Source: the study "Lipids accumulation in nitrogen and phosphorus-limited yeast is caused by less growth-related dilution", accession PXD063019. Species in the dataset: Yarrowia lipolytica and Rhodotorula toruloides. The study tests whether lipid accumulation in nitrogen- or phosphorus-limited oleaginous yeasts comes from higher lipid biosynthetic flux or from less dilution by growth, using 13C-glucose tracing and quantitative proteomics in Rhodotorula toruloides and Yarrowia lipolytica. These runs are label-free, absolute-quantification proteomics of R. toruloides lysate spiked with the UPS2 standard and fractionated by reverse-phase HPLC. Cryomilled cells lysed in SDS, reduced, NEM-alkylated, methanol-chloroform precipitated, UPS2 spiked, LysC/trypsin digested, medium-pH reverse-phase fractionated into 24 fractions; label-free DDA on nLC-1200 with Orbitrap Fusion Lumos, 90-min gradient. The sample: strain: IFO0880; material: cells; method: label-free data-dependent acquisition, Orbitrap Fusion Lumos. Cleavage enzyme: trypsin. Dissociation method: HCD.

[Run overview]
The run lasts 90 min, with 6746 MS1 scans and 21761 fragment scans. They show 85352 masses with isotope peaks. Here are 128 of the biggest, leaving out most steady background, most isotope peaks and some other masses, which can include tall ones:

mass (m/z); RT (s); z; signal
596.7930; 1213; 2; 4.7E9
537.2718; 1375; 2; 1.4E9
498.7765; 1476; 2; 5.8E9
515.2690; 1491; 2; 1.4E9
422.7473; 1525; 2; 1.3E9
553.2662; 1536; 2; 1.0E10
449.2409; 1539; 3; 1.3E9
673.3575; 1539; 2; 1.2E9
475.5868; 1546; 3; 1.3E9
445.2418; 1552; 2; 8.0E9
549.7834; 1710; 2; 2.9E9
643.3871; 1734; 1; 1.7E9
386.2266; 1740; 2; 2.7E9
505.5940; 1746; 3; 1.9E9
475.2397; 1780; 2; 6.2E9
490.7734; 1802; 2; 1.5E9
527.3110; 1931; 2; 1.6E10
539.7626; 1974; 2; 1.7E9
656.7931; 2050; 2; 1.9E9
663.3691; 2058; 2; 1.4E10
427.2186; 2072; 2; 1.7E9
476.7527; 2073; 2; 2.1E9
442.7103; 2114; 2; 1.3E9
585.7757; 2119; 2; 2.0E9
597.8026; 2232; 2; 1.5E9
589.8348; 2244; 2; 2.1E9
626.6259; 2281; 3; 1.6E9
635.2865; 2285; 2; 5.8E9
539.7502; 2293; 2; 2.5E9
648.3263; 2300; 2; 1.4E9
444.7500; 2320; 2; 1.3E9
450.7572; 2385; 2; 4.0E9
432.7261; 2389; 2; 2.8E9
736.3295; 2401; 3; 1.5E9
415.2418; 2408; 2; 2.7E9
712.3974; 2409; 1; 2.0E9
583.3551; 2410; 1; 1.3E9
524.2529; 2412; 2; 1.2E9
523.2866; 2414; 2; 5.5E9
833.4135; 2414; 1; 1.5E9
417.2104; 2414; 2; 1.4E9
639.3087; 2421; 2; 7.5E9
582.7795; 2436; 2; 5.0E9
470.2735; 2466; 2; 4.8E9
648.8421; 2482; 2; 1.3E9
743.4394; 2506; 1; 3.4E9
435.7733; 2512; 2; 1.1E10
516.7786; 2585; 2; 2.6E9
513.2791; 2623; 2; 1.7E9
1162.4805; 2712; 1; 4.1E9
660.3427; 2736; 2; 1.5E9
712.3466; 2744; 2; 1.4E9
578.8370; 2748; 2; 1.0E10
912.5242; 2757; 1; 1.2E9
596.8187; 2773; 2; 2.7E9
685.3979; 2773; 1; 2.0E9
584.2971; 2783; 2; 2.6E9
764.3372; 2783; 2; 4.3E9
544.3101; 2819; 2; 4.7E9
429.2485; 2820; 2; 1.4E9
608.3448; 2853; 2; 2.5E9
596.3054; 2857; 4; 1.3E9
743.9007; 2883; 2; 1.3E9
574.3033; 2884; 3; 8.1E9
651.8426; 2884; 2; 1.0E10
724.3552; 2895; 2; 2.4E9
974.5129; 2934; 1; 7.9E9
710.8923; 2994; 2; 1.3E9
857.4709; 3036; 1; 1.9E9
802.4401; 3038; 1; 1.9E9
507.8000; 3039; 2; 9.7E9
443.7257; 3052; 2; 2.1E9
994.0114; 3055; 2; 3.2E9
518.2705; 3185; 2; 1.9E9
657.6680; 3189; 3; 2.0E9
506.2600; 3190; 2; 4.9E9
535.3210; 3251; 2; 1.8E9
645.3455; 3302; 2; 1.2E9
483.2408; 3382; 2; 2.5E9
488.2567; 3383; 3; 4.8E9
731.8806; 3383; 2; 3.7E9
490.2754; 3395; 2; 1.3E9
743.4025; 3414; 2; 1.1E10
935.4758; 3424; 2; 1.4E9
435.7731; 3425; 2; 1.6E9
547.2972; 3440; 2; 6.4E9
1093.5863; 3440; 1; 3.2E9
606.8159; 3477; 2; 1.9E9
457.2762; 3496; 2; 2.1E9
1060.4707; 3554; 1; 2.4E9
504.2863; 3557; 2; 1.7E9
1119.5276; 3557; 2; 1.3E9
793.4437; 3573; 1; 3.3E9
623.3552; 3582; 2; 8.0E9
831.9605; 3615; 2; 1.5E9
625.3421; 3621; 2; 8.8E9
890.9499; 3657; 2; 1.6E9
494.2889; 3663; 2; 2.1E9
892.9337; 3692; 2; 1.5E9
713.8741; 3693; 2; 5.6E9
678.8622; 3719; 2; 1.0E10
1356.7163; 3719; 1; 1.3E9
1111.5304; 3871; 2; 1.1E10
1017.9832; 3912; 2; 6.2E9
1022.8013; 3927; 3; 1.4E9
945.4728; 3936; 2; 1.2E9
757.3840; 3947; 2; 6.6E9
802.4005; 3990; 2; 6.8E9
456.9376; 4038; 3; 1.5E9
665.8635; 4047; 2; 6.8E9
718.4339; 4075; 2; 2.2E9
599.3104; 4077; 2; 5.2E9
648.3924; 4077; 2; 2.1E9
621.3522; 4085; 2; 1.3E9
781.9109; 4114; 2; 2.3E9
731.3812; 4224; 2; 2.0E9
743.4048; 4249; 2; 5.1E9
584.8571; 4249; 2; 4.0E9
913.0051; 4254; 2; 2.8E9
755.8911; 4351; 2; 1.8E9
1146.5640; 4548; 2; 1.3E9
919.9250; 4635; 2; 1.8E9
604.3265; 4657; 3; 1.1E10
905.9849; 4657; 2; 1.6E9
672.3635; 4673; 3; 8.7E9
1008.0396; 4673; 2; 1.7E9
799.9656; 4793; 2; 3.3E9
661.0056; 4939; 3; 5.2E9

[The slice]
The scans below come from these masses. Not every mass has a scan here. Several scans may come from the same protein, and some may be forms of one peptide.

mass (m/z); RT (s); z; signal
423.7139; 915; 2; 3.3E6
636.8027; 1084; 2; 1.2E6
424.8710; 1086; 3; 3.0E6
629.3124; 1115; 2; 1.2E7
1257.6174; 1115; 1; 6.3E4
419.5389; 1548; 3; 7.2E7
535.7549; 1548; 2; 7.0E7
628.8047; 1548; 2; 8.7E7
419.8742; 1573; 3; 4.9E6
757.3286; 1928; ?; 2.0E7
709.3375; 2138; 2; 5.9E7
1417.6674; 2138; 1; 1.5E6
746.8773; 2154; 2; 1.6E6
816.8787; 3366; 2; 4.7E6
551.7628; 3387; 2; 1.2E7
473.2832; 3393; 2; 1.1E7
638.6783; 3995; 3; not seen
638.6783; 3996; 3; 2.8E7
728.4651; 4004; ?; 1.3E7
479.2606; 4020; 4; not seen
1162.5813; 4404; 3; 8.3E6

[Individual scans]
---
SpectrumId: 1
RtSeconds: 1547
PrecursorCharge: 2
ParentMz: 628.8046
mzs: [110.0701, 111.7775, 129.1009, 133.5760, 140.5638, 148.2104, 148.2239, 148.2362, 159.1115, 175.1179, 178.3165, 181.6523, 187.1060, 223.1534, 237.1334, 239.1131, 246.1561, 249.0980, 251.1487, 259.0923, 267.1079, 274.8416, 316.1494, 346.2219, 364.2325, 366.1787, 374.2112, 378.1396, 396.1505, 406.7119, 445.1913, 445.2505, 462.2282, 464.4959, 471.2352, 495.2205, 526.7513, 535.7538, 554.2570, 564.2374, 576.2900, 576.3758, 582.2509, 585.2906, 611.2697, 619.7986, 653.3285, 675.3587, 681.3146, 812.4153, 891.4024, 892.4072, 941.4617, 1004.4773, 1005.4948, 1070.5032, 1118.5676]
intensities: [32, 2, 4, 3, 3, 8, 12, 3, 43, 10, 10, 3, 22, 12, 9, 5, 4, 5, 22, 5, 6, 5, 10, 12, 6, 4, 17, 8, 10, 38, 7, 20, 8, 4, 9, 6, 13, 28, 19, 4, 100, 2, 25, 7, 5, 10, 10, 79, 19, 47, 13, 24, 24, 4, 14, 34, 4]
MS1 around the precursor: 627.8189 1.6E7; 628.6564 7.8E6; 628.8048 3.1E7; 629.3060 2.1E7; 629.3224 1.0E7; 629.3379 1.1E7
Labelled peaks: H immonium 110.0701; a2 159.1115; y1 175.1179; b2 187.1060; int HV 237.1334; int EH-CO 239.1131; y2 246.1561; int EH-H2O 249.0980; int EE 259.0923; int EH 267.1079; b3 316.1494; int EHV 366.1787; y4 374.2112; int EEH-H2O 378.1396; int EEH 396.1505; y8^2 406.7119; b4 445.1913; y5 445.2505; y9-H2O^2 462.2282; y9^2 471.2352; int VEEH 495.2205; y10-H2O^2 526.7513; y10^2 535.7538; a5 554.2570; b5-H2O 564.2374; y6 576.2900; b5 582.2509; y11^2 585.2906; prec-H2O^2 619.7986; y7 675.3587; b6 681.3146; y8 812.4153; y9 941.4617; y10 1070.5032
First choice: SVEEHVMAGAAR
Confidence in the match: 99%
Source protein: BY PROTMAP: gi|472585019|gb|EMS22585.1| ATP-dependent helicase STH1/SNF2 [Rhodosporidium toruloides NP11] gi|647403338|emb|CDR49466.1| RHTO0S27e00276g1_1 [Rhodosporidium toruloides] (FGENESH: predicted gene_6.23, A0A0K3CFD9)

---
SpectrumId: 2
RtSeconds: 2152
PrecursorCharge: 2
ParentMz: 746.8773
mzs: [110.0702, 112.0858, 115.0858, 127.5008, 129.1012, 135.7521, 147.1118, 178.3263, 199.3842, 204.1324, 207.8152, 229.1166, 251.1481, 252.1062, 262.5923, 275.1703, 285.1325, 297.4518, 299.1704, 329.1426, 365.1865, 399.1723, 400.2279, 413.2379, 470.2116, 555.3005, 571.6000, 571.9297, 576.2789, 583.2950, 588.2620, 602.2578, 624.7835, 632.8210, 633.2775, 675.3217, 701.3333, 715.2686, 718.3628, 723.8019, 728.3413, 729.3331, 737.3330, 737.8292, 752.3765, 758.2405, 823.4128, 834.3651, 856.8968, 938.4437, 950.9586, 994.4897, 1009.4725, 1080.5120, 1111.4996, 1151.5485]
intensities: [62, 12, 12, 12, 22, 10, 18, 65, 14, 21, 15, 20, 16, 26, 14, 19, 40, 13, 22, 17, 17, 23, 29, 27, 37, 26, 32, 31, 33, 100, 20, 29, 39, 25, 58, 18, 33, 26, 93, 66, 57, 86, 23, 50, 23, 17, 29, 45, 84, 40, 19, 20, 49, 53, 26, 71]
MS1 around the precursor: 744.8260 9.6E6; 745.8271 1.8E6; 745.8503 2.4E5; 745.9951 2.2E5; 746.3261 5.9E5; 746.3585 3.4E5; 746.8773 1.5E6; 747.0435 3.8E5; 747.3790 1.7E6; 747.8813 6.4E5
Labelled peaks: H immonium 110.0702; R-NH3 immonium 112.0858; b2 229.1166; int AAAD 329.1426; y3 400.2279; b4 413.2379; y11^2 576.2789; y12^2 632.8210; y6 752.3765; y7 823.4128; y8 938.4437; y9 1009.4725; y10 1080.5120; y11 1151.5485
First choice: DLIAAADASHQPQR
Confidence in the match: 99%
Source protein: Vacuolar transporter chaperone complex subunit 4 (FGENESH: predicted gene_3.231, A0A0K3C875)

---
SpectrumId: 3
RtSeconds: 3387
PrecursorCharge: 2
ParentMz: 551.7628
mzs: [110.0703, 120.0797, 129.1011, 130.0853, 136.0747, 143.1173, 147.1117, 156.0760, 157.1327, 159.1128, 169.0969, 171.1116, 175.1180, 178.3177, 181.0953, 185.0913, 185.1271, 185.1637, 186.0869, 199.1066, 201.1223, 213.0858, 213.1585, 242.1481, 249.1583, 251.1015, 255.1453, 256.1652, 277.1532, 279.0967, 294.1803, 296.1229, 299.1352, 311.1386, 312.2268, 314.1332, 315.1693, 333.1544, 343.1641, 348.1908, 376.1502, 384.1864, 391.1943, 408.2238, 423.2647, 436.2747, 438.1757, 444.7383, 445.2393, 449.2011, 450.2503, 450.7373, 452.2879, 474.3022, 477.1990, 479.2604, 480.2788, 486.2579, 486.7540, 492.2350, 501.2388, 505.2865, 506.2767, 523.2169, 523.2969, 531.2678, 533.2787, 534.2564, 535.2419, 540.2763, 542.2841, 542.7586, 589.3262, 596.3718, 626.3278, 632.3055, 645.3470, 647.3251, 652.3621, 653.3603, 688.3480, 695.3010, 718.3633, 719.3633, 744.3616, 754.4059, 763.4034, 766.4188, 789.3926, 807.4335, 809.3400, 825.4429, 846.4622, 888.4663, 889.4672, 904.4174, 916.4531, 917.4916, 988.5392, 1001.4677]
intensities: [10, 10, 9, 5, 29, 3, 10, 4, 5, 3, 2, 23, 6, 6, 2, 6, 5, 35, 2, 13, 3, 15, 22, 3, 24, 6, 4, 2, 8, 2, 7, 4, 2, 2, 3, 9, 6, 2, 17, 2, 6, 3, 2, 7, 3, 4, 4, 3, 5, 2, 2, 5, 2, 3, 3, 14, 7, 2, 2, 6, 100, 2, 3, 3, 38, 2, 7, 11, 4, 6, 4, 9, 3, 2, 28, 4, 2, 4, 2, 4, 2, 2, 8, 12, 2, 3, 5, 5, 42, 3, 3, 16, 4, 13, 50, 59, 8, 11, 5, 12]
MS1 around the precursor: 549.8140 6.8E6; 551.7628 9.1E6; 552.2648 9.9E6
Labelled peaks: F immonium 120.0797; y1-H2O 129.1011; y1-NH3 130.0853; Y immonium 136.0747; y1 147.1117; a2 171.1116; b2-H2O 181.0953; int PD-CO 185.0913; int AN 186.0869; b2 199.1066; int PD 213.0858; int DY-CO 251.1015; y2-NH3 277.1532; int DY 279.0967; y2 294.1803; b3-H2O 296.1229; int YF 311.1386; b3 314.1332; int FAN 333.1544; int PDY 376.1502; y3-NH3 391.1943; y3 408.2238; a4 449.2011; b4 477.1990; y4 479.2604; y8-H2O^2 492.2350; y8^2 501.2388; int PDYF 523.2169; prec-H2O^2 542.7586; y5 626.3278; b6 695.3010; y6 789.3926; b7 809.3400; y7 904.4174; y8 1001.4677
First choice: TPDYFANFK
Confidence in the match: 99%
Source protein: Actin-related protein (AAT19DRAFT_9238, A0A2T0AJP9)

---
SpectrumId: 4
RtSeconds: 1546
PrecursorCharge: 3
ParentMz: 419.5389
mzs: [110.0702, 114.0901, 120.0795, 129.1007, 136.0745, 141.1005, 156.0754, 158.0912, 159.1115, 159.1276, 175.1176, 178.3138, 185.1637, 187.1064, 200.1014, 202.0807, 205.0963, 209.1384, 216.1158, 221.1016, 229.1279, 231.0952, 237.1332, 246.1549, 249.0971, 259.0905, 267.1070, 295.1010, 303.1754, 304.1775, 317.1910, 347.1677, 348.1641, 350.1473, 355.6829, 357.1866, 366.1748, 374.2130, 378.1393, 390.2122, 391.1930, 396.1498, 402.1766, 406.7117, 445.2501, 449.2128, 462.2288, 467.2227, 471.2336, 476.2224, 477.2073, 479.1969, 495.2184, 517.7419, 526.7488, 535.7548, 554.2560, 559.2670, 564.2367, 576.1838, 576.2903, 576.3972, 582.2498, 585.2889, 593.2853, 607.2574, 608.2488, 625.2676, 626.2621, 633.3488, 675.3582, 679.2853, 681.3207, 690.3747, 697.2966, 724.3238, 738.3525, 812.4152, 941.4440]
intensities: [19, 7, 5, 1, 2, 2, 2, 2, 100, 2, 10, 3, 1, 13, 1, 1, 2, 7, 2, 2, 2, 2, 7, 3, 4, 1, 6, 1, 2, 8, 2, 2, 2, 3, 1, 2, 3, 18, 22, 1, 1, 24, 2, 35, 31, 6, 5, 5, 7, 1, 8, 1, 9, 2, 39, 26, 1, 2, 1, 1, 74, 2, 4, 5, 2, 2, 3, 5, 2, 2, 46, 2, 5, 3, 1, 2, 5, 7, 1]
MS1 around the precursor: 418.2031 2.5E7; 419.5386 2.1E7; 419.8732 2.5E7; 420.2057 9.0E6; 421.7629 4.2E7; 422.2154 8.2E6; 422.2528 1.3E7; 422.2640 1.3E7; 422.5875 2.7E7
The same neutral mass as scan 1, at another charge and at about the same time. Shared peaks include that scan's y5, y6, y7, y8, y8^2, y9^2, y10^2 and y11^2.
Labelled peaks: H immonium 110.0702; y1-NH3 158.0912; a2 159.1115; y1 175.1176; b2 187.1064; int AGA 200.1014; int HV-CO 209.1384; y2-NH3 229.1279; int EE-CO 231.0952; int HV 237.1332; y2 246.1549; int EH-H2O 249.0971; int EE 259.0905; int EH 267.1070; y3 317.1910; int EHV-H2O 348.1641; y4-NH3 357.1866; int EHV 366.1748; y4 374.2130; int EEH-H2O 378.1393; int EEH 396.1498; y8^2 406.7117; y5 445.2501; y9-H2O^2 462.2288; y9^2 471.2336; int VEEH 495.2184; y10-H2O^2 526.7488; y10^2 535.7548; a5 554.2560; y6-NH3 559.2670; b5-H2O 564.2367; y6 576.2903; b5 582.2498; y11^2 585.2889; y7 675.3582; b6 681.3207; y8 812.4152
First choice: SVEEHVMAGAAR
Confidence in the match: 99%
Source protein: BY PROTMAP: gi|472585019|gb|EMS22585.1| ATP-dependent helicase STH1/SNF2 [Rhodosporidium toruloides NP11] gi|647403338|emb|CDR49466.1| RHTO0S27e00276g1_1 [Rhodosporidium toruloides] (FGENESH: predicted gene_6.23, A0A0K3CFD9)

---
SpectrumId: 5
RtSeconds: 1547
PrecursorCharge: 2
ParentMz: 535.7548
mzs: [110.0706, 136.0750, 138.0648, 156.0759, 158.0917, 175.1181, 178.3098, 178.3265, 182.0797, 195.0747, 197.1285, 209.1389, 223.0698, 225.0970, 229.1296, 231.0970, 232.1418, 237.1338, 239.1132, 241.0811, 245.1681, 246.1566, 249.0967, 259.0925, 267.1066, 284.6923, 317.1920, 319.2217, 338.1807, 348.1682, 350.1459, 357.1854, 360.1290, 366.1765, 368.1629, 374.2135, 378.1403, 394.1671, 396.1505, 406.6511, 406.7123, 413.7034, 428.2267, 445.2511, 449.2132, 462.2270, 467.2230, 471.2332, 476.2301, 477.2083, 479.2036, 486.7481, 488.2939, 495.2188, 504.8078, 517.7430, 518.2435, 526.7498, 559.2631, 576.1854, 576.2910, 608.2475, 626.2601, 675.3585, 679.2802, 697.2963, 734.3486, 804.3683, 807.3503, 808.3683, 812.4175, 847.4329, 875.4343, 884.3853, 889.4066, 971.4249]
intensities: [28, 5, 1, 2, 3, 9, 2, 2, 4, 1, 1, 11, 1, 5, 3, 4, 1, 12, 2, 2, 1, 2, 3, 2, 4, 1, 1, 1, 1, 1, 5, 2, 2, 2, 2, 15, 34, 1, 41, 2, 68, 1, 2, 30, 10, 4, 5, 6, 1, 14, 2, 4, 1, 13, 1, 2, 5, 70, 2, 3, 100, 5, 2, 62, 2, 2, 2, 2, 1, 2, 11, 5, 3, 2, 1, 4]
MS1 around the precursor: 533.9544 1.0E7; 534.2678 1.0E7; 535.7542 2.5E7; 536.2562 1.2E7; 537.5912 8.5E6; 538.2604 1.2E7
Compared with scan 1, this peptide measures about 186.10 Da lighter. The two peak together, so the shorter may have broken off the longer in the ion source. Recurring here: that scan's y2, y4, y5, y6, y7, y8, y8^2 and y9^2. Shifted by that mass: scan 1's b4 to 259.0925 (b2 here), b5 to 396.1505 (b3 here), b6 to 495.2188 (b4 here).
Labelled peaks: H immonium 110.0706; y1-NH3 158.0917; y1 175.1181; int HV-CO 209.1389; y2-NH3 229.1296; a2 231.0970; int HV 237.1338; int EH-CO 239.1132; b2-H2O 241.0811; y2 246.1566; int EH-H2O 249.0967; b2 259.0925; int EH 267.1066; y3 317.1920; y7^2 338.1807; int EHV-H2O 348.1682; y4-NH3 357.1854; int EHV 366.1765; y4 374.2135; b3-H2O 378.1403; b3 396.1505; y8^2 406.7123; y5-NH3 428.2267; y5 445.2511; y9-H2O^2 462.2270; a4 467.2230; y9^2 471.2332; b4-H2O 477.2083; b4 495.2188; prec-H2O^2 526.7498; y6-NH3 559.2631; y6 576.2910; b5-H2O 608.2475; b5 626.2601; y7 675.3585; b6-H2O 679.2802; b6 697.2963; b8-H2O 807.3503; y8 812.4175
First choice: EEHVMAGAAR
Confidence in the match: 99%
Source protein: BY PROTMAP: gi|472585019|gb|EMS22585.1| ATP-dependent helicase STH1/SNF2 [Rhodosporidium toruloides NP11] gi|647403338|emb|CDR49466.1| RHTO0S27e00276g1_1 [Rhodosporidium toruloides] (FGENESH: predicted gene_6.23, A0A0K3CFD9)

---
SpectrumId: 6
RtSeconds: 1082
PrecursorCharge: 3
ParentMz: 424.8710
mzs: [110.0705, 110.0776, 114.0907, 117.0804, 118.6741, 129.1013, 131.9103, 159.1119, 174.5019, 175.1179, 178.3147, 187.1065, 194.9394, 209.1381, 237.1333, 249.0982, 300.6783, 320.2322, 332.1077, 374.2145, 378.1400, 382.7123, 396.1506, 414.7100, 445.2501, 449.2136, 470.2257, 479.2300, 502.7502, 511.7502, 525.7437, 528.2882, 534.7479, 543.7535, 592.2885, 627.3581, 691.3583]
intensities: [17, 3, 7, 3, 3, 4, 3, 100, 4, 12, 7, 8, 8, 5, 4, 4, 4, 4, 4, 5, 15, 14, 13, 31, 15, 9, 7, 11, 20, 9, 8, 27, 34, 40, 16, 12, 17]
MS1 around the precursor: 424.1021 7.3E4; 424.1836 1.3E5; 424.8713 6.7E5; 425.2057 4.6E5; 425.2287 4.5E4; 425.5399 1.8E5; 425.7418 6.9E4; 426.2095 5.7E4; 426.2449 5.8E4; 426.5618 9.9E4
Against scan 4, the neutral mass is about 16.00 Da heavier. Recurring here: scan 4's b2, y1, y4 and y5. Moved by the same mass, divided by the ion's charge: that scan's y6 to 592.2885, y7 to 691.3583, y8^2 to 414.7100, y9^2 to 479.2300, y10^2 to 543.7535.
Labelled peaks: H immonium 110.0705; a2 159.1119; y1 175.1179; b2 187.1065; int HV-CO 209.1381; int HV 237.1333; y4 374.2145; int EEH-H2O 378.1400; y8-CH4SO^2 382.7123; int EEH 396.1506; y8^2 414.7100; y5 445.2501; y9-H2O^2 470.2257; y9^2 479.2300; y10-CH4SO^2 511.7502; y6-CH4SO 528.2882; y10-H2O^2 534.7479; y10^2 543.7535; y6 592.2885; y7-CH4SO 627.3581; y7 691.3583
First choice: SVEEHVM[+15.9949]AGAAR
Confidence in the match: 99%
Source protein: BY PROTMAP: gi|472585019|gb|EMS22585.1| ATP-dependent helicase STH1/SNF2 [Rhodosporidium toruloides NP11] gi|647403338|emb|CDR49466.1| RHTO0S27e00276g1_1 [Rhodosporidium toruloides] (FGENESH: predicted gene_6.23, A0A0K3CFD9)

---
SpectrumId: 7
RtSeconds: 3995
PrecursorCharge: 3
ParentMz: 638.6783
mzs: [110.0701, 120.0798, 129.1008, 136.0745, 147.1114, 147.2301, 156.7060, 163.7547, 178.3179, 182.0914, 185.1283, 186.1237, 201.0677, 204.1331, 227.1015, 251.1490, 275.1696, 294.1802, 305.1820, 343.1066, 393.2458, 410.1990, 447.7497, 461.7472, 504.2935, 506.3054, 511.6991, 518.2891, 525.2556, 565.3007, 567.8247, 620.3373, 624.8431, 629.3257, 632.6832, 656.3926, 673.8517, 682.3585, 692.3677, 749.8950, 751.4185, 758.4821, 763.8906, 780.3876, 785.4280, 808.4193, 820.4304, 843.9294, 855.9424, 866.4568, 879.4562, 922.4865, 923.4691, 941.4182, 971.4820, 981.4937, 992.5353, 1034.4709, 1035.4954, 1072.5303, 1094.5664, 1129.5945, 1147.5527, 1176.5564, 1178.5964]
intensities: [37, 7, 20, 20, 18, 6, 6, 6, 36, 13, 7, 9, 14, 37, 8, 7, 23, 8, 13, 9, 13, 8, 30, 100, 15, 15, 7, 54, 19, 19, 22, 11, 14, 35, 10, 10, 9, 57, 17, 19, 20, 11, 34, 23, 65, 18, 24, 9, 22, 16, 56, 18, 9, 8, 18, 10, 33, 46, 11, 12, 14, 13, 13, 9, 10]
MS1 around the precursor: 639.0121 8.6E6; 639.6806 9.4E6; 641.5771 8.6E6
Labelled peaks: H immonium 110.0701; F immonium 120.0798; y1-H2O 129.1008; Y immonium 136.0745; y1 147.1114; int IA 185.1283; y2-H2O 186.1237; y2 204.1331; int HL 251.1490; y3 275.1696; b8^2 461.7472; b9^2 518.2891; y10^2 565.3007; b10^2 567.8247; b11^2 624.8431; prec-H2O^3 632.6832; b6 656.3926; b12-NH3^2 673.8517; b12^2 682.3585; b13^2 763.8906; y7 780.3876; b7 785.4280; b14^2 820.4304; b15^2 855.9424; y8 879.4562; b8 922.4865; y9 992.5353; y10 1129.5945
First choice: ARFPIAEHLVNDYLAGK
Confidence in the match: 99%
Source protein: Vacuolar transporter chaperone complex subunit 4 (FGENESH: predicted gene_3.231, A0A0K3C875)

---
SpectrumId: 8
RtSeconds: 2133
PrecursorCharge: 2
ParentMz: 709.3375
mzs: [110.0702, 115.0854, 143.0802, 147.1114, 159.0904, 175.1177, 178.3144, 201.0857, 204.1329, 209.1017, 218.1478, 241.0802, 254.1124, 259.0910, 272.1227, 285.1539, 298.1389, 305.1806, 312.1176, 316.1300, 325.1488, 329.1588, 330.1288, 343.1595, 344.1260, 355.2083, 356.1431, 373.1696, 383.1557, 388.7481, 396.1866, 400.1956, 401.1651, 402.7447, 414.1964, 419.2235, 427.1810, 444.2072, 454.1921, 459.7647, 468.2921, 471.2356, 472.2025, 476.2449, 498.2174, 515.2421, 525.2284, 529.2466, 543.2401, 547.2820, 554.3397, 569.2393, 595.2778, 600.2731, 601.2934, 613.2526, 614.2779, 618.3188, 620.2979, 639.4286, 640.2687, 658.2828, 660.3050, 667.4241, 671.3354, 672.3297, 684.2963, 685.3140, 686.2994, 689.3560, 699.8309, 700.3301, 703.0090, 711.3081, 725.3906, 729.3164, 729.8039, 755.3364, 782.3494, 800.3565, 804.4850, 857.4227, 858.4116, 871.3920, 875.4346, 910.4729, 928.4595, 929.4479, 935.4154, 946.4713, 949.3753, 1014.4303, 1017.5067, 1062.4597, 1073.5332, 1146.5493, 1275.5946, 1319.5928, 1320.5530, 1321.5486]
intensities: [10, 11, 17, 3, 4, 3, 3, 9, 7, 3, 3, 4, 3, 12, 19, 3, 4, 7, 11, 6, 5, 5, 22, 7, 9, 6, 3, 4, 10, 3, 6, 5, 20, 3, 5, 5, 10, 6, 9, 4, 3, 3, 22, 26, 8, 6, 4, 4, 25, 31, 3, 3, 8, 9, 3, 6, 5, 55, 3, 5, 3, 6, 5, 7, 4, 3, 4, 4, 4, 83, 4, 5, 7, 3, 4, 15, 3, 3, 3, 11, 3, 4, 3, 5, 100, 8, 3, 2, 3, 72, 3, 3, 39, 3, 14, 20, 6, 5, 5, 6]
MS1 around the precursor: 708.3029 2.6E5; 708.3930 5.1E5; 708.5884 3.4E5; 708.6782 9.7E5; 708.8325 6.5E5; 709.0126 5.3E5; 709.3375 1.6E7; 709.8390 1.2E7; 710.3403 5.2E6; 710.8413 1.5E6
Labelled peaks: a2 115.0854; b2 143.0802; y1 147.1114; W immonium 159.0904; int AE 201.0857; y2 204.1329; int EE-H2O 241.0802; b3-H2O 254.1124; int EE 259.0910; b3 272.1227; y3 305.1806; int AEE-H2O 312.1176; int AAW 329.1588; int AEE 330.1288; a4 373.1696; b4-H2O 383.1557; int AAWA 400.1956; b4 401.1651; y4 419.2235; a5 444.2072; b5-H2O 454.1921; b5 472.2025; y5 476.2449; a6 515.2421; b6-H2O 525.2284; b6 543.2401; y6 547.2820; y7-NH3 601.2934; y7 618.3188; y8-NH3 672.3297; y8 689.3560; prec-H2O^2 700.3301; b7-H2O 711.3081; b7 729.3164; b8-H2O 782.3494; b8 800.3565; y9-H2O 857.4227; y9-NH3 858.4116; b9 871.3920; y9 875.4346; y10-H2O 928.4595; y10-NH3 929.4479; y10 946.4713; y11 1017.5067; y12 1146.5493; y13 1275.5946
First choice: AAEEAAWAAAGNTGK
Confidence in the match: 99%
Source protein: BY PROTMAP: gi|472585019|gb|EMS22585.1| ATP-dependent helicase STH1/SNF2 [Rhodosporidium toruloides NP11] gi|647403338|emb|CDR49466.1| RHTO0S27e00276g1_1 [Rhodosporidium toruloides] (FGENESH: predicted gene_6.23, A0A0K3CFD9)

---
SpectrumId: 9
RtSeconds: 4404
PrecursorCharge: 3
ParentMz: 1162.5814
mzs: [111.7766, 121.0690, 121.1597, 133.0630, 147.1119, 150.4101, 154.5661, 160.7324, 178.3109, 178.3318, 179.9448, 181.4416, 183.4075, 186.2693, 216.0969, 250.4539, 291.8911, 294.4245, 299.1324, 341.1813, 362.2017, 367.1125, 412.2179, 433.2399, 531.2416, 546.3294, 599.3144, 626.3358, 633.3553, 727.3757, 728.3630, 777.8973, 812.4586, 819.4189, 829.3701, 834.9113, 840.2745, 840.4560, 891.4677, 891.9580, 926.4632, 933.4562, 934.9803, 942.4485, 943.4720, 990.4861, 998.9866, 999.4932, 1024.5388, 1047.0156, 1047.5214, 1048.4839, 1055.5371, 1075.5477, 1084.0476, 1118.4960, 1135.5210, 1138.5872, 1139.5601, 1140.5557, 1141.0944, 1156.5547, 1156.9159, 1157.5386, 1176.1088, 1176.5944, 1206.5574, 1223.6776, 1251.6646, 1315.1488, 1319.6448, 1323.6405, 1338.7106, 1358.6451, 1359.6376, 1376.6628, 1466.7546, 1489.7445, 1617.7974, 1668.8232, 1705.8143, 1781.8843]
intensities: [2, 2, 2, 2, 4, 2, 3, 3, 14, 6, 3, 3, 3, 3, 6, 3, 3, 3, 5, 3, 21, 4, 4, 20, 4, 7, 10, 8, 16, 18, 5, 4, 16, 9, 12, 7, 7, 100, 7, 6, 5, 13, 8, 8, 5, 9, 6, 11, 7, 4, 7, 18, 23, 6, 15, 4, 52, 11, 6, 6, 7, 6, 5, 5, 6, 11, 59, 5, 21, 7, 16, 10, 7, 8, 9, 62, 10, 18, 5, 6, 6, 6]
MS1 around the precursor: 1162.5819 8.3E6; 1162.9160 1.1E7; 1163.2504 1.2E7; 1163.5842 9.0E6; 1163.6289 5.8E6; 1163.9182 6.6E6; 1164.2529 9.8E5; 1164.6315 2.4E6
Labelled peaks: y1 147.1119; int SQ 216.0969; int PSN 299.1324; y3 362.2017; b7-NH3^2 412.2179; y4 433.2399; y5 546.3294; b5 599.3144; b11^2 626.3358; y6 633.3553; b6 727.3757; a7 812.4586; y8 819.4189; b15^2 834.9113; b7 840.4560; b16^2 891.4677; b17-NH3^2 926.4632; y9 933.4562; b17^2 934.9803; b18-NH3^2 990.4861; b18^2 998.9866; b18^2 M+1 999.4932; b9 1024.5388; b19-NH3^2 1047.0156; b19-NH3^2 M+1 1047.5214; y10 1048.4839; b19^2 1055.5371; b20-NH3^2 1075.5477; b20^2 1084.0476; y11-NH3 1118.4960; y11 1135.5210; b10 1138.5872; prec-NH3^3 1156.9159; b22^2 1176.1088; y12 1206.5574; a11 1223.6776; b11 1251.6646; y26-NH3^2 1315.1488; y13 1319.6448; y26^2 1323.6405; b12 1338.7106; y14-H2O 1358.6451; y14-NH3 1359.6376; y14 1376.6628; b13 1466.7546; y15 1489.7445; y16 1617.7974; b15 1668.8232; b16 1781.8843
First choice: RAELEQLPSNLSQSDLSQLGLASDNGESLASQK
Confidence in the match: 99%
Source protein: BY PROTMAP: gi|472585019|gb|EMS22585.1| ATP-dependent helicase STH1/SNF2 [Rhodosporidium toruloides NP11] gi|647403338|emb|CDR49466.1| RHTO0S27e00276g1_1 [Rhodosporidium toruloides] (FGENESH: predicted gene_6.23, A0A0K3CFD9)

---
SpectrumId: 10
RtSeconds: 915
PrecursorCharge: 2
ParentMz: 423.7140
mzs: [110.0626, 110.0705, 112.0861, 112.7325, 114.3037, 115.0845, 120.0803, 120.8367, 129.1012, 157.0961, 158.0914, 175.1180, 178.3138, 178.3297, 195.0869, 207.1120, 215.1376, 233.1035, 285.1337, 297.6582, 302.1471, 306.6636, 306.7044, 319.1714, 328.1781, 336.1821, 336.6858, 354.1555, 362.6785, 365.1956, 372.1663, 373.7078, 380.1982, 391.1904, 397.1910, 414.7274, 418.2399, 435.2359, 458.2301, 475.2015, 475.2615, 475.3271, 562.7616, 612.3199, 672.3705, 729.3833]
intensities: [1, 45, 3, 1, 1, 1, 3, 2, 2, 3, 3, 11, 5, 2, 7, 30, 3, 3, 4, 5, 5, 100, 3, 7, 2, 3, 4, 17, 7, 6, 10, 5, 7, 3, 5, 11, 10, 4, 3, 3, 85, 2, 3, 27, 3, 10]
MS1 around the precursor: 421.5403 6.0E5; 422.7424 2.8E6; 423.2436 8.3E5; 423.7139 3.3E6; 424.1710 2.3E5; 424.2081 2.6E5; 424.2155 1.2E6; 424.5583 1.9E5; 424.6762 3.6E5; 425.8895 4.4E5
Labelled peaks: H immonium 110.0705; R-NH3 immonium 112.0861; F immonium 120.0803; int GV-CO 129.1012; int GV 157.0961; y1-NH3 158.0914; y1 175.1180; int HG 195.0869; a2 207.1120; int FH 285.1337; y6-H2O^2 297.6582; y3-NH3 302.1471; y6^2 306.6636; y3 319.1714; b3-H2O 354.1555; b3 372.1663; y7^2 380.1982; y4 418.2399; y5-NH3 458.2301; y5 475.2615; y6 612.3199
First choice: SFHGVSGR
Confidence in the match: 99%
Source protein: BY PROTMAP: gi|472585019|gb|EMS22585.1| ATP-dependent helicase STH1/SNF2 [Rhodosporidium toruloides NP11] gi|647403338|emb|CDR49466.1| RHTO0S27e00276g1_1 [Rhodosporidium toruloides] (FGENESH: predicted gene_6.23, A0A0K3CFD9)

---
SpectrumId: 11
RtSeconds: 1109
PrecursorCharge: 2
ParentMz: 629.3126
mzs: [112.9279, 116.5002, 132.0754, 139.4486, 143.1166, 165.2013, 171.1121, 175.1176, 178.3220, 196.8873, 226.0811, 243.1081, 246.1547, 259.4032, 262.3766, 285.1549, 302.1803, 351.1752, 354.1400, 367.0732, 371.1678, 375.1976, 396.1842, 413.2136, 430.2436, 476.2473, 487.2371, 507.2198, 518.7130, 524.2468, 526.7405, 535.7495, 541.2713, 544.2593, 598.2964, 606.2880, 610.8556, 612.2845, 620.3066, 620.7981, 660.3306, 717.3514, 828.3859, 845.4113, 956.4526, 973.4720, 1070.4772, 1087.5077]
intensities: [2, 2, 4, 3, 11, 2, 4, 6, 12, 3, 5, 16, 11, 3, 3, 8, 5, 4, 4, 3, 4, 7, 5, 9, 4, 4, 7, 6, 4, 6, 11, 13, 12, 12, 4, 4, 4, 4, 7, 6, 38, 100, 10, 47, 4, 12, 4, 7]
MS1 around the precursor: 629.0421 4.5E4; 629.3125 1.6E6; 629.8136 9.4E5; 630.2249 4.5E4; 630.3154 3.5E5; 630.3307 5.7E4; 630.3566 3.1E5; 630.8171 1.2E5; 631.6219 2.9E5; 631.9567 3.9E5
Labelled peaks: a2 143.1166; b2 171.1121; y1 175.1176; int NQ 243.1081; y2 246.1547; b3 285.1549; int NQQ 371.1678; y3 375.1976; b4-NH3 396.1842; b4 413.2136; y4 476.2473; y9^2 487.2371; b5-NH3 524.2468; y10-NH3^2 535.7495; b5 541.2713; y10^2 544.2593; b6 598.2964; prec-H2O^2 620.3066; prec-NH3^2 620.7981; y6 660.3306; y7 717.3514; y8-NH3 828.3859; y8 845.4113; y9 973.4720; y10-NH3 1070.4772; y10 1087.5077
First choice: GLNQQGPSTEAR
Confidence in the match: 99%
Source protein: Vacuolar transporter chaperone complex subunit 4 (FGENESH: predicted gene_3.231, A0A0K3C875)

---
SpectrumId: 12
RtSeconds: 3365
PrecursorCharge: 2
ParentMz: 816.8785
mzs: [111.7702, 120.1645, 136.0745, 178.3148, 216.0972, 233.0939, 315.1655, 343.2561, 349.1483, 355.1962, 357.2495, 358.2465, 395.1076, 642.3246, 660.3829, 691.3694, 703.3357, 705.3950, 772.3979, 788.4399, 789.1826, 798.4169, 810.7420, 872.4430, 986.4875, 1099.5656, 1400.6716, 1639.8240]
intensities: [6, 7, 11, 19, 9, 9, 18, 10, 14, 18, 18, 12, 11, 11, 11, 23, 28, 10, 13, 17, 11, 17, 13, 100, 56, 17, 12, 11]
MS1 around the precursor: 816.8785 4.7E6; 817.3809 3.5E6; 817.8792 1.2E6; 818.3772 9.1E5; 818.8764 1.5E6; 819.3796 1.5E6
Labelled peaks: b2 233.0939; y8 872.4430; y9 986.4875; y10 1099.5656; y13 1400.6716
First choice: MTGDELNPESLAAER
Confidence in the match: 90%
Source protein: BY PROTMAP: gi|472585019|gb|EMS22585.1| ATP-dependent helicase STH1/SNF2 [Rhodosporidium toruloides NP11] gi|647403338|emb|CDR49466.1| RHTO0S27e00276g1_1 [Rhodosporidium toruloides] (FGENESH: predicted gene_6.23, A0A0K3CFD9)

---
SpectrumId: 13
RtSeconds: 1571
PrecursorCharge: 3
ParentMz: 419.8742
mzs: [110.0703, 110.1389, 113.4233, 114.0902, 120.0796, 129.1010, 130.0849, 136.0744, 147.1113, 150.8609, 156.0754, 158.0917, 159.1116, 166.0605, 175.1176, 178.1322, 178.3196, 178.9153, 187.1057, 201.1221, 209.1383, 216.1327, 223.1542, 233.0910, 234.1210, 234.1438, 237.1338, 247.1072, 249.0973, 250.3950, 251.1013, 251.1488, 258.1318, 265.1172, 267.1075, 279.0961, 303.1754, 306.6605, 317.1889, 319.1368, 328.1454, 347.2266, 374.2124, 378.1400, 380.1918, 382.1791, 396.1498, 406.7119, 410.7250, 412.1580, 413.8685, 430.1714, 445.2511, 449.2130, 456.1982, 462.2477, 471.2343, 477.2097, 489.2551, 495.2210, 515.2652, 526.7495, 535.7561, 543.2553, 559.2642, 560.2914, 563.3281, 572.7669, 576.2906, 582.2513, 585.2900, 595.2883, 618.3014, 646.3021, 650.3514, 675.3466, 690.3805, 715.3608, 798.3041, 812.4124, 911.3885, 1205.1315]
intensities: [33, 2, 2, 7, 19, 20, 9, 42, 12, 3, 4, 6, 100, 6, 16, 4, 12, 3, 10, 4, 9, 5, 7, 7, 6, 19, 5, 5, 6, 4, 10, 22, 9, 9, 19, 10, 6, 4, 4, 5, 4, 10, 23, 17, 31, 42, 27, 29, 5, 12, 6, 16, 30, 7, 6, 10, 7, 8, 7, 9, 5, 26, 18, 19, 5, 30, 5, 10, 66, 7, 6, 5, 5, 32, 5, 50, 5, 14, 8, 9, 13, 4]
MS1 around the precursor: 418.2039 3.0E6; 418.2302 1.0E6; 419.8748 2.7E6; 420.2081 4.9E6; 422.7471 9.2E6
Labelled peaks: H immonium 110.0703; y1-NH3 158.0917; a2 159.1116; y1 175.1176; b2 187.1057; y3 317.1889; y4 374.2124; int EEH-H2O 378.1400; int EEH 396.1498; y8^2 406.7119; prec-NH3^3 413.8685; y5 445.2511; y9^2 471.2343; int VEEH 495.2210; y10-H2O^2 526.7495; y10^2 535.7561; y6-NH3 559.2642; y6 576.2906; b5 582.2513; y11^2 585.2900; y8 812.4124
First choice: SVEEHVMAGAAR at M+1
Confidence in the match: 99%
Source protein: BY PROTMAP: gi|472585019|gb|EMS22585.1| ATP-dependent helicase STH1/SNF2 [Rhodosporidium toruloides NP11] gi|647403338|emb|CDR49466.1| RHTO0S27e00276g1_1 [Rhodosporidium toruloides] (FGENESH: predicted gene_6.23, A0A0K3CFD9)

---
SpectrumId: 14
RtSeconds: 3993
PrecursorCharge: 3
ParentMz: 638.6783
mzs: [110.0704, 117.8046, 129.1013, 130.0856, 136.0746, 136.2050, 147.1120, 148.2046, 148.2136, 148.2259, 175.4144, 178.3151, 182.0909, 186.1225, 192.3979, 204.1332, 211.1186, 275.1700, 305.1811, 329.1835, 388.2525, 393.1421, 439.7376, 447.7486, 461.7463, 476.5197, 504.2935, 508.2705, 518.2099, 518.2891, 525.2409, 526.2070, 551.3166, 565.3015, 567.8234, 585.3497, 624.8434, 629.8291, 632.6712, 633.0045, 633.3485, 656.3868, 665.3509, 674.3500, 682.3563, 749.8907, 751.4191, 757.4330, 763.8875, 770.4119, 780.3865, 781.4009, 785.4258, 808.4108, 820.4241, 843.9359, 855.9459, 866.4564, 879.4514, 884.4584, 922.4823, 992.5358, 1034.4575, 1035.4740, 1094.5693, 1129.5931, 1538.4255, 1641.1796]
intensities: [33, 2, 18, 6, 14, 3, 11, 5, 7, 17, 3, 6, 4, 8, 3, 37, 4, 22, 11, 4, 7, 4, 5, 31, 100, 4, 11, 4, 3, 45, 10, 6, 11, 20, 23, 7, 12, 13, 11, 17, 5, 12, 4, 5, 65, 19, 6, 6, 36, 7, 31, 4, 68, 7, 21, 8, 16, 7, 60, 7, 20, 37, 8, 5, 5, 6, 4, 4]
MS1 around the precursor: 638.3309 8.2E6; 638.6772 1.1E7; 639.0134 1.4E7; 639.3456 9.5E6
Same precursor as scan 7 and at about the same time. Shared peaks include that scan's y1, y2, y3, y7, y8, y9, y10 and y10^2.
Labelled peaks: H immonium 110.0704; y1-H2O 129.1013; y1-NH3 130.0856; Y immonium 136.0746; y1 147.1120; y2-H2O 186.1225; y2 204.1332; b2-NH3 211.1186; y3 275.1700; y4 388.2525; b8^2 461.7463; b9^2 518.2891; y5 551.3166; y10^2 565.3015; b10^2 567.8234; b5 585.3497; b11^2 624.8434; y11^2 629.8291; prec-H2O^3 632.6712; prec-NH3^3 633.0045; b6 656.3868; b12^2 682.3563; a7 757.4330; b13^2 763.8875; y14^2 770.4119; y7 780.3865; b7 785.4258; b14^2 820.4241; y15^2 843.9359; b15^2 855.9459; y8 879.4514; b16^2 884.4584; b8 922.4823; y9 992.5358; y10 1129.5931
First choice: ARFPIAEHLVNDYLAGK
Confidence in the match: 99%
Source protein: Vacuolar transporter chaperone complex subunit 4 (FGENESH: predicted gene_3.231, A0A0K3C875)

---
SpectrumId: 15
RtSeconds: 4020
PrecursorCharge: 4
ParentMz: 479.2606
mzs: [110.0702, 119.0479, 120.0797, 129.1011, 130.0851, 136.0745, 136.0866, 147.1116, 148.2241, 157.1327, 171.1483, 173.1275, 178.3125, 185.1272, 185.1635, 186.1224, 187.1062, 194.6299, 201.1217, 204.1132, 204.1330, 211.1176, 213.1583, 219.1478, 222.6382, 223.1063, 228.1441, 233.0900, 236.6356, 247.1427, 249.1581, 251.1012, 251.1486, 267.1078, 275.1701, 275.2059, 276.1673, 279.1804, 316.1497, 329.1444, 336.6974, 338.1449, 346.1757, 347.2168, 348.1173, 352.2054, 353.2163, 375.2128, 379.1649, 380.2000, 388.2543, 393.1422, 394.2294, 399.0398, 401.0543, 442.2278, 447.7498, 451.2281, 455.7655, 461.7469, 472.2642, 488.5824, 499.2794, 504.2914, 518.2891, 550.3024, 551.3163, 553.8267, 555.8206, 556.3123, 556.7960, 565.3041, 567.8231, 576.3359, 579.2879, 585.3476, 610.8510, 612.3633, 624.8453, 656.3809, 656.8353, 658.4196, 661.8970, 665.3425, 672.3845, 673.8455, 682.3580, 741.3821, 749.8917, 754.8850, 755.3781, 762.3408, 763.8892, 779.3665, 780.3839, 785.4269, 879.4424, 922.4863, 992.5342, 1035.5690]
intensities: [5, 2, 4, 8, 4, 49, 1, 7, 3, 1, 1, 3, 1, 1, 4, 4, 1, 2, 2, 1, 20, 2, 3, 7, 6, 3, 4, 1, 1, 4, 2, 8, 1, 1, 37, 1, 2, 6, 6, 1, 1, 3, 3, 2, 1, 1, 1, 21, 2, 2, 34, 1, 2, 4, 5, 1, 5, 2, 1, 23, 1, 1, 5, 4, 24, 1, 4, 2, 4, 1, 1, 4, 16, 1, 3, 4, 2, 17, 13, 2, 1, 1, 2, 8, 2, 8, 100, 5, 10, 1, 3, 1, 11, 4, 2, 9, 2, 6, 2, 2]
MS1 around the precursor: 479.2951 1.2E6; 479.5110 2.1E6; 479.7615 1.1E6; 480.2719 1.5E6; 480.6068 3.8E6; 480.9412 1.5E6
The same neutral mass as scan 7, in a different charge state and at about the same time. The peaks in common include that scan's b13^2, y1, y2, y3, y7, y8, y9 and y10^2.
Labelled peaks: H immonium 110.0702; F immonium 120.0797; y1-H2O 129.1011; y1-NH3 130.0851; Y immonium 136.0745; y1 147.1116; int IA-CO 157.1327; int IA 185.1272; int LV-CO 185.1635; y2-H2O 186.1224; y2-NH3 187.1062; y4^2 194.6299; y2 204.1330; b2-NH3 211.1176; int LV 213.1583; b2 228.1441; b4^2 236.6356; int HL 251.1486; int EH 267.1078; y3 275.1701; int VND 329.1444; int AEH 338.1449; a3 347.2168; b3 375.2128; y4 388.2543; int LVND 442.2278; int IAEH 451.2281; b8^2 461.7469; b4 472.2642; b9^2 518.2891; y5 551.3163; y10^2 565.3041; b10^2 567.8231; b5 585.3476; b11^2 624.8453; b6 656.3809; y12-NH3^2 656.8353; y12^2 665.3425; b12-NH3^2 673.8455; b12^2 682.3580; b13-H2O^2 754.8850; b13-NH3^2 755.3781; b13^2 763.8892; y7 780.3839; b7 785.4269; y8 879.4424; b8 922.4863; y9 992.5342; b9 1035.5690
First choice: ARFPIAEHLVNDYLAGK
Confidence in the match: 99%
Source protein: Vacuolar transporter chaperone complex subunit 4 (FGENESH: predicted gene_3.231, A0A0K3C875)

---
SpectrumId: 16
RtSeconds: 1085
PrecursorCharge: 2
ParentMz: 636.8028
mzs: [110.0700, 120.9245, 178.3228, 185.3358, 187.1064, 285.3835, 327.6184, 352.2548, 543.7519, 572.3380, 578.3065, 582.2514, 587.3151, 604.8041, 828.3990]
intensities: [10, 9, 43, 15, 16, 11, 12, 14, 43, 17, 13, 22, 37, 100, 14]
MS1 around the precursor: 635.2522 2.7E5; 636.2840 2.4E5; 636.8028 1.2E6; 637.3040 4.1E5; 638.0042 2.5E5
Compared with scan 4, this peptide measures about 16.00 Da heavier. Shared peaks include that scan's b2 and b5. Moved by the same mass, divided by the ion's charge: scan 4's y8 to 828.3990, y10^2 to 543.7519.
Labelled peaks: H immonium 110.0700; b2 187.1064; y10^2 543.7519; b5 582.2514; prec-CH4SO^2 604.8041; y8 828.3990
First choice: SVEEHVM[+15.9949]AGAAR
Confidence in the match: 90%
Source protein: BY PROTMAP: gi|472585019|gb|EMS22585.1| ATP-dependent helicase STH1/SNF2 [Rhodosporidium toruloides NP11] gi|647403338|emb|CDR49466.1| RHTO0S27e00276g1_1 [Rhodosporidium toruloides] (FGENESH: predicted gene_6.23, A0A0K3CFD9)

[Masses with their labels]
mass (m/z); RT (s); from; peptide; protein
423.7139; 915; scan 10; SFHGVSGR; BY PROTMAP: gi|472585019|gb|EMS22585.1| ATP-dependent helicase STH1/SNF2 [Rhodosporidium toruloides NP11] gi|647403338|emb|CDR49466.1| RHTO0S27e00276g1_1 [Rhodosporidium toruloides] (A0A0K3CFD9)
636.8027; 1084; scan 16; SVEEHVM[+15.9949]AGAAR; BY PROTMAP: gi|472585019|gb|EMS22585.1| ATP-dependent helicase STH1/SNF2 [Rhodosporidium toruloides NP11] gi|647403338|emb|CDR49466.1| RHTO0S27e00276g1_1 [Rhodosporidium toruloides] (A0A0K3CFD9)
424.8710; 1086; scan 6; SVEEHVM[+15.9949]AGAAR; BY PROTMAP: gi|472585019|gb|EMS22585.1| ATP-dependent helicase STH1/SNF2 [Rhodosporidium toruloides NP11] gi|647403338|emb|CDR49466.1| RHTO0S27e00276g1_1 [Rhodosporidium toruloides] (A0A0K3CFD9)
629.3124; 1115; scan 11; GLNQQGPSTEAR; Vacuolar transporter chaperone complex subunit 4 (A0A0K3C875)
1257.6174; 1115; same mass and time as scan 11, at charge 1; GLNQQGPSTEAR; Vacuolar transporter chaperone complex subunit 4 (A0A0K3C875)
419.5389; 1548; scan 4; SVEEHVMAGAAR; BY PROTMAP: gi|472585019|gb|EMS22585.1| ATP-dependent helicase STH1/SNF2 [Rhodosporidium toruloides NP11] gi|647403338|emb|CDR49466.1| RHTO0S27e00276g1_1 [Rhodosporidium toruloides] (A0A0K3CFD9)
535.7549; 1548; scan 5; EEHVMAGAAR; BY PROTMAP: gi|472585019|gb|EMS22585.1| ATP-dependent helicase STH1/SNF2 [Rhodosporidium toruloides NP11] gi|647403338|emb|CDR49466.1| RHTO0S27e00276g1_1 [Rhodosporidium toruloides] (A0A0K3CFD9)
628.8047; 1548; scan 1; SVEEHVMAGAAR; BY PROTMAP: gi|472585019|gb|EMS22585.1| ATP-dependent helicase STH1/SNF2 [Rhodosporidium toruloides NP11] gi|647403338|emb|CDR49466.1| RHTO0S27e00276g1_1 [Rhodosporidium toruloides] (A0A0K3CFD9)
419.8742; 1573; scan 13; SVEEHVMAGAAR at M+1; BY PROTMAP: gi|472585019|gb|EMS22585.1| ATP-dependent helicase STH1/SNF2 [Rhodosporidium toruloides NP11] gi|647403338|emb|CDR49466.1| RHTO0S27e00276g1_1 [Rhodosporidium toruloides] (A0A0K3CFD9)
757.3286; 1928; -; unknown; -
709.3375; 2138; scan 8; AAEEAAWAAAGNTGK; BY PROTMAP: gi|472585019|gb|EMS22585.1| ATP-dependent helicase STH1/SNF2 [Rhodosporidium toruloides NP11] gi|647403338|emb|CDR49466.1| RHTO0S27e00276g1_1 [Rhodosporidium toruloides] (A0A0K3CFD9)
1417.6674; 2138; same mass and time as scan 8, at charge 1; AAEEAAWAAAGNTGK; BY PROTMAP: gi|472585019|gb|EMS22585.1| ATP-dependent helicase STH1/SNF2 [Rhodosporidium toruloides NP11] gi|647403338|emb|CDR49466.1| RHTO0S27e00276g1_1 [Rhodosporidium toruloides] (A0A0K3CFD9)
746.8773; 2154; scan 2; DLIAAADASHQPQR; Vacuolar transporter chaperone complex subunit 4 (A0A0K3C875)
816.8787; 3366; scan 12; MTGDELNPESLAAER; BY PROTMAP: gi|472585019|gb|EMS22585.1| ATP-dependent helicase STH1/SNF2 [Rhodosporidium toruloides NP11] gi|647403338|emb|CDR49466.1| RHTO0S27e00276g1_1 [Rhodosporidium toruloides] (A0A0K3CFD9)
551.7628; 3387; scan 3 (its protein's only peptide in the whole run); TPDYFANFK; Actin-related protein (A0A2T0AJP9) (rests on one peptide)
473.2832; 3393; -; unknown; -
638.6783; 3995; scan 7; ARFPIAEHLVNDYLAGK; Vacuolar transporter chaperone complex subunit 4 (A0A0K3C875)
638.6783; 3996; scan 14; ARFPIAEHLVNDYLAGK; Vacuolar transporter chaperone complex subunit 4 (A0A0K3C875)
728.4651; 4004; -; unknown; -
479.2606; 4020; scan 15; ARFPIAEHLVNDYLAGK; Vacuolar transporter chaperone complex subunit 4 (A0A0K3C875)
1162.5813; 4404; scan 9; RAELEQLPSNLSQSDLSQLGLASDNGESLASQK; BY PROTMAP: gi|472585019|gb|EMS22585.1| ATP-dependent helicase STH1/SNF2 [Rhodosporidium toruloides NP11] gi|647403338|emb|CDR49466.1| RHTO0S27e00276g1_1 [Rhodosporidium toruloides] (A0A0K3CFD9)

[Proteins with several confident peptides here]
- Scans 1, 4, 5, 6, 8, 9, 10, 12, 13 and 16: 6 peptides of BY PROTMAP: gi|472585019|gb|EMS22585.1| ATP-dependent helicase STH1/SNF2 [Rhodosporidium toruloides NP11] gi|647403338|emb|CDR49466.1| RHTO0S27e00276g1_1 [Rhodosporidium toruloides] (FGENESH: predicted gene_6.23, A0A0K3CFD9). These scans cover residues 153-167, 202-209, 243-275, 971-982 and 1055-1069 of its 1329 residues.
- Scans 2, 7, 11, 14 and 15: 3 peptides of Vacuolar transporter chaperone complex subunit 4 (FGENESH: predicted gene_3.231, A0A0K3C875). These scans cover residues 81-94, 327-343 and 649-660 of its 811 residues.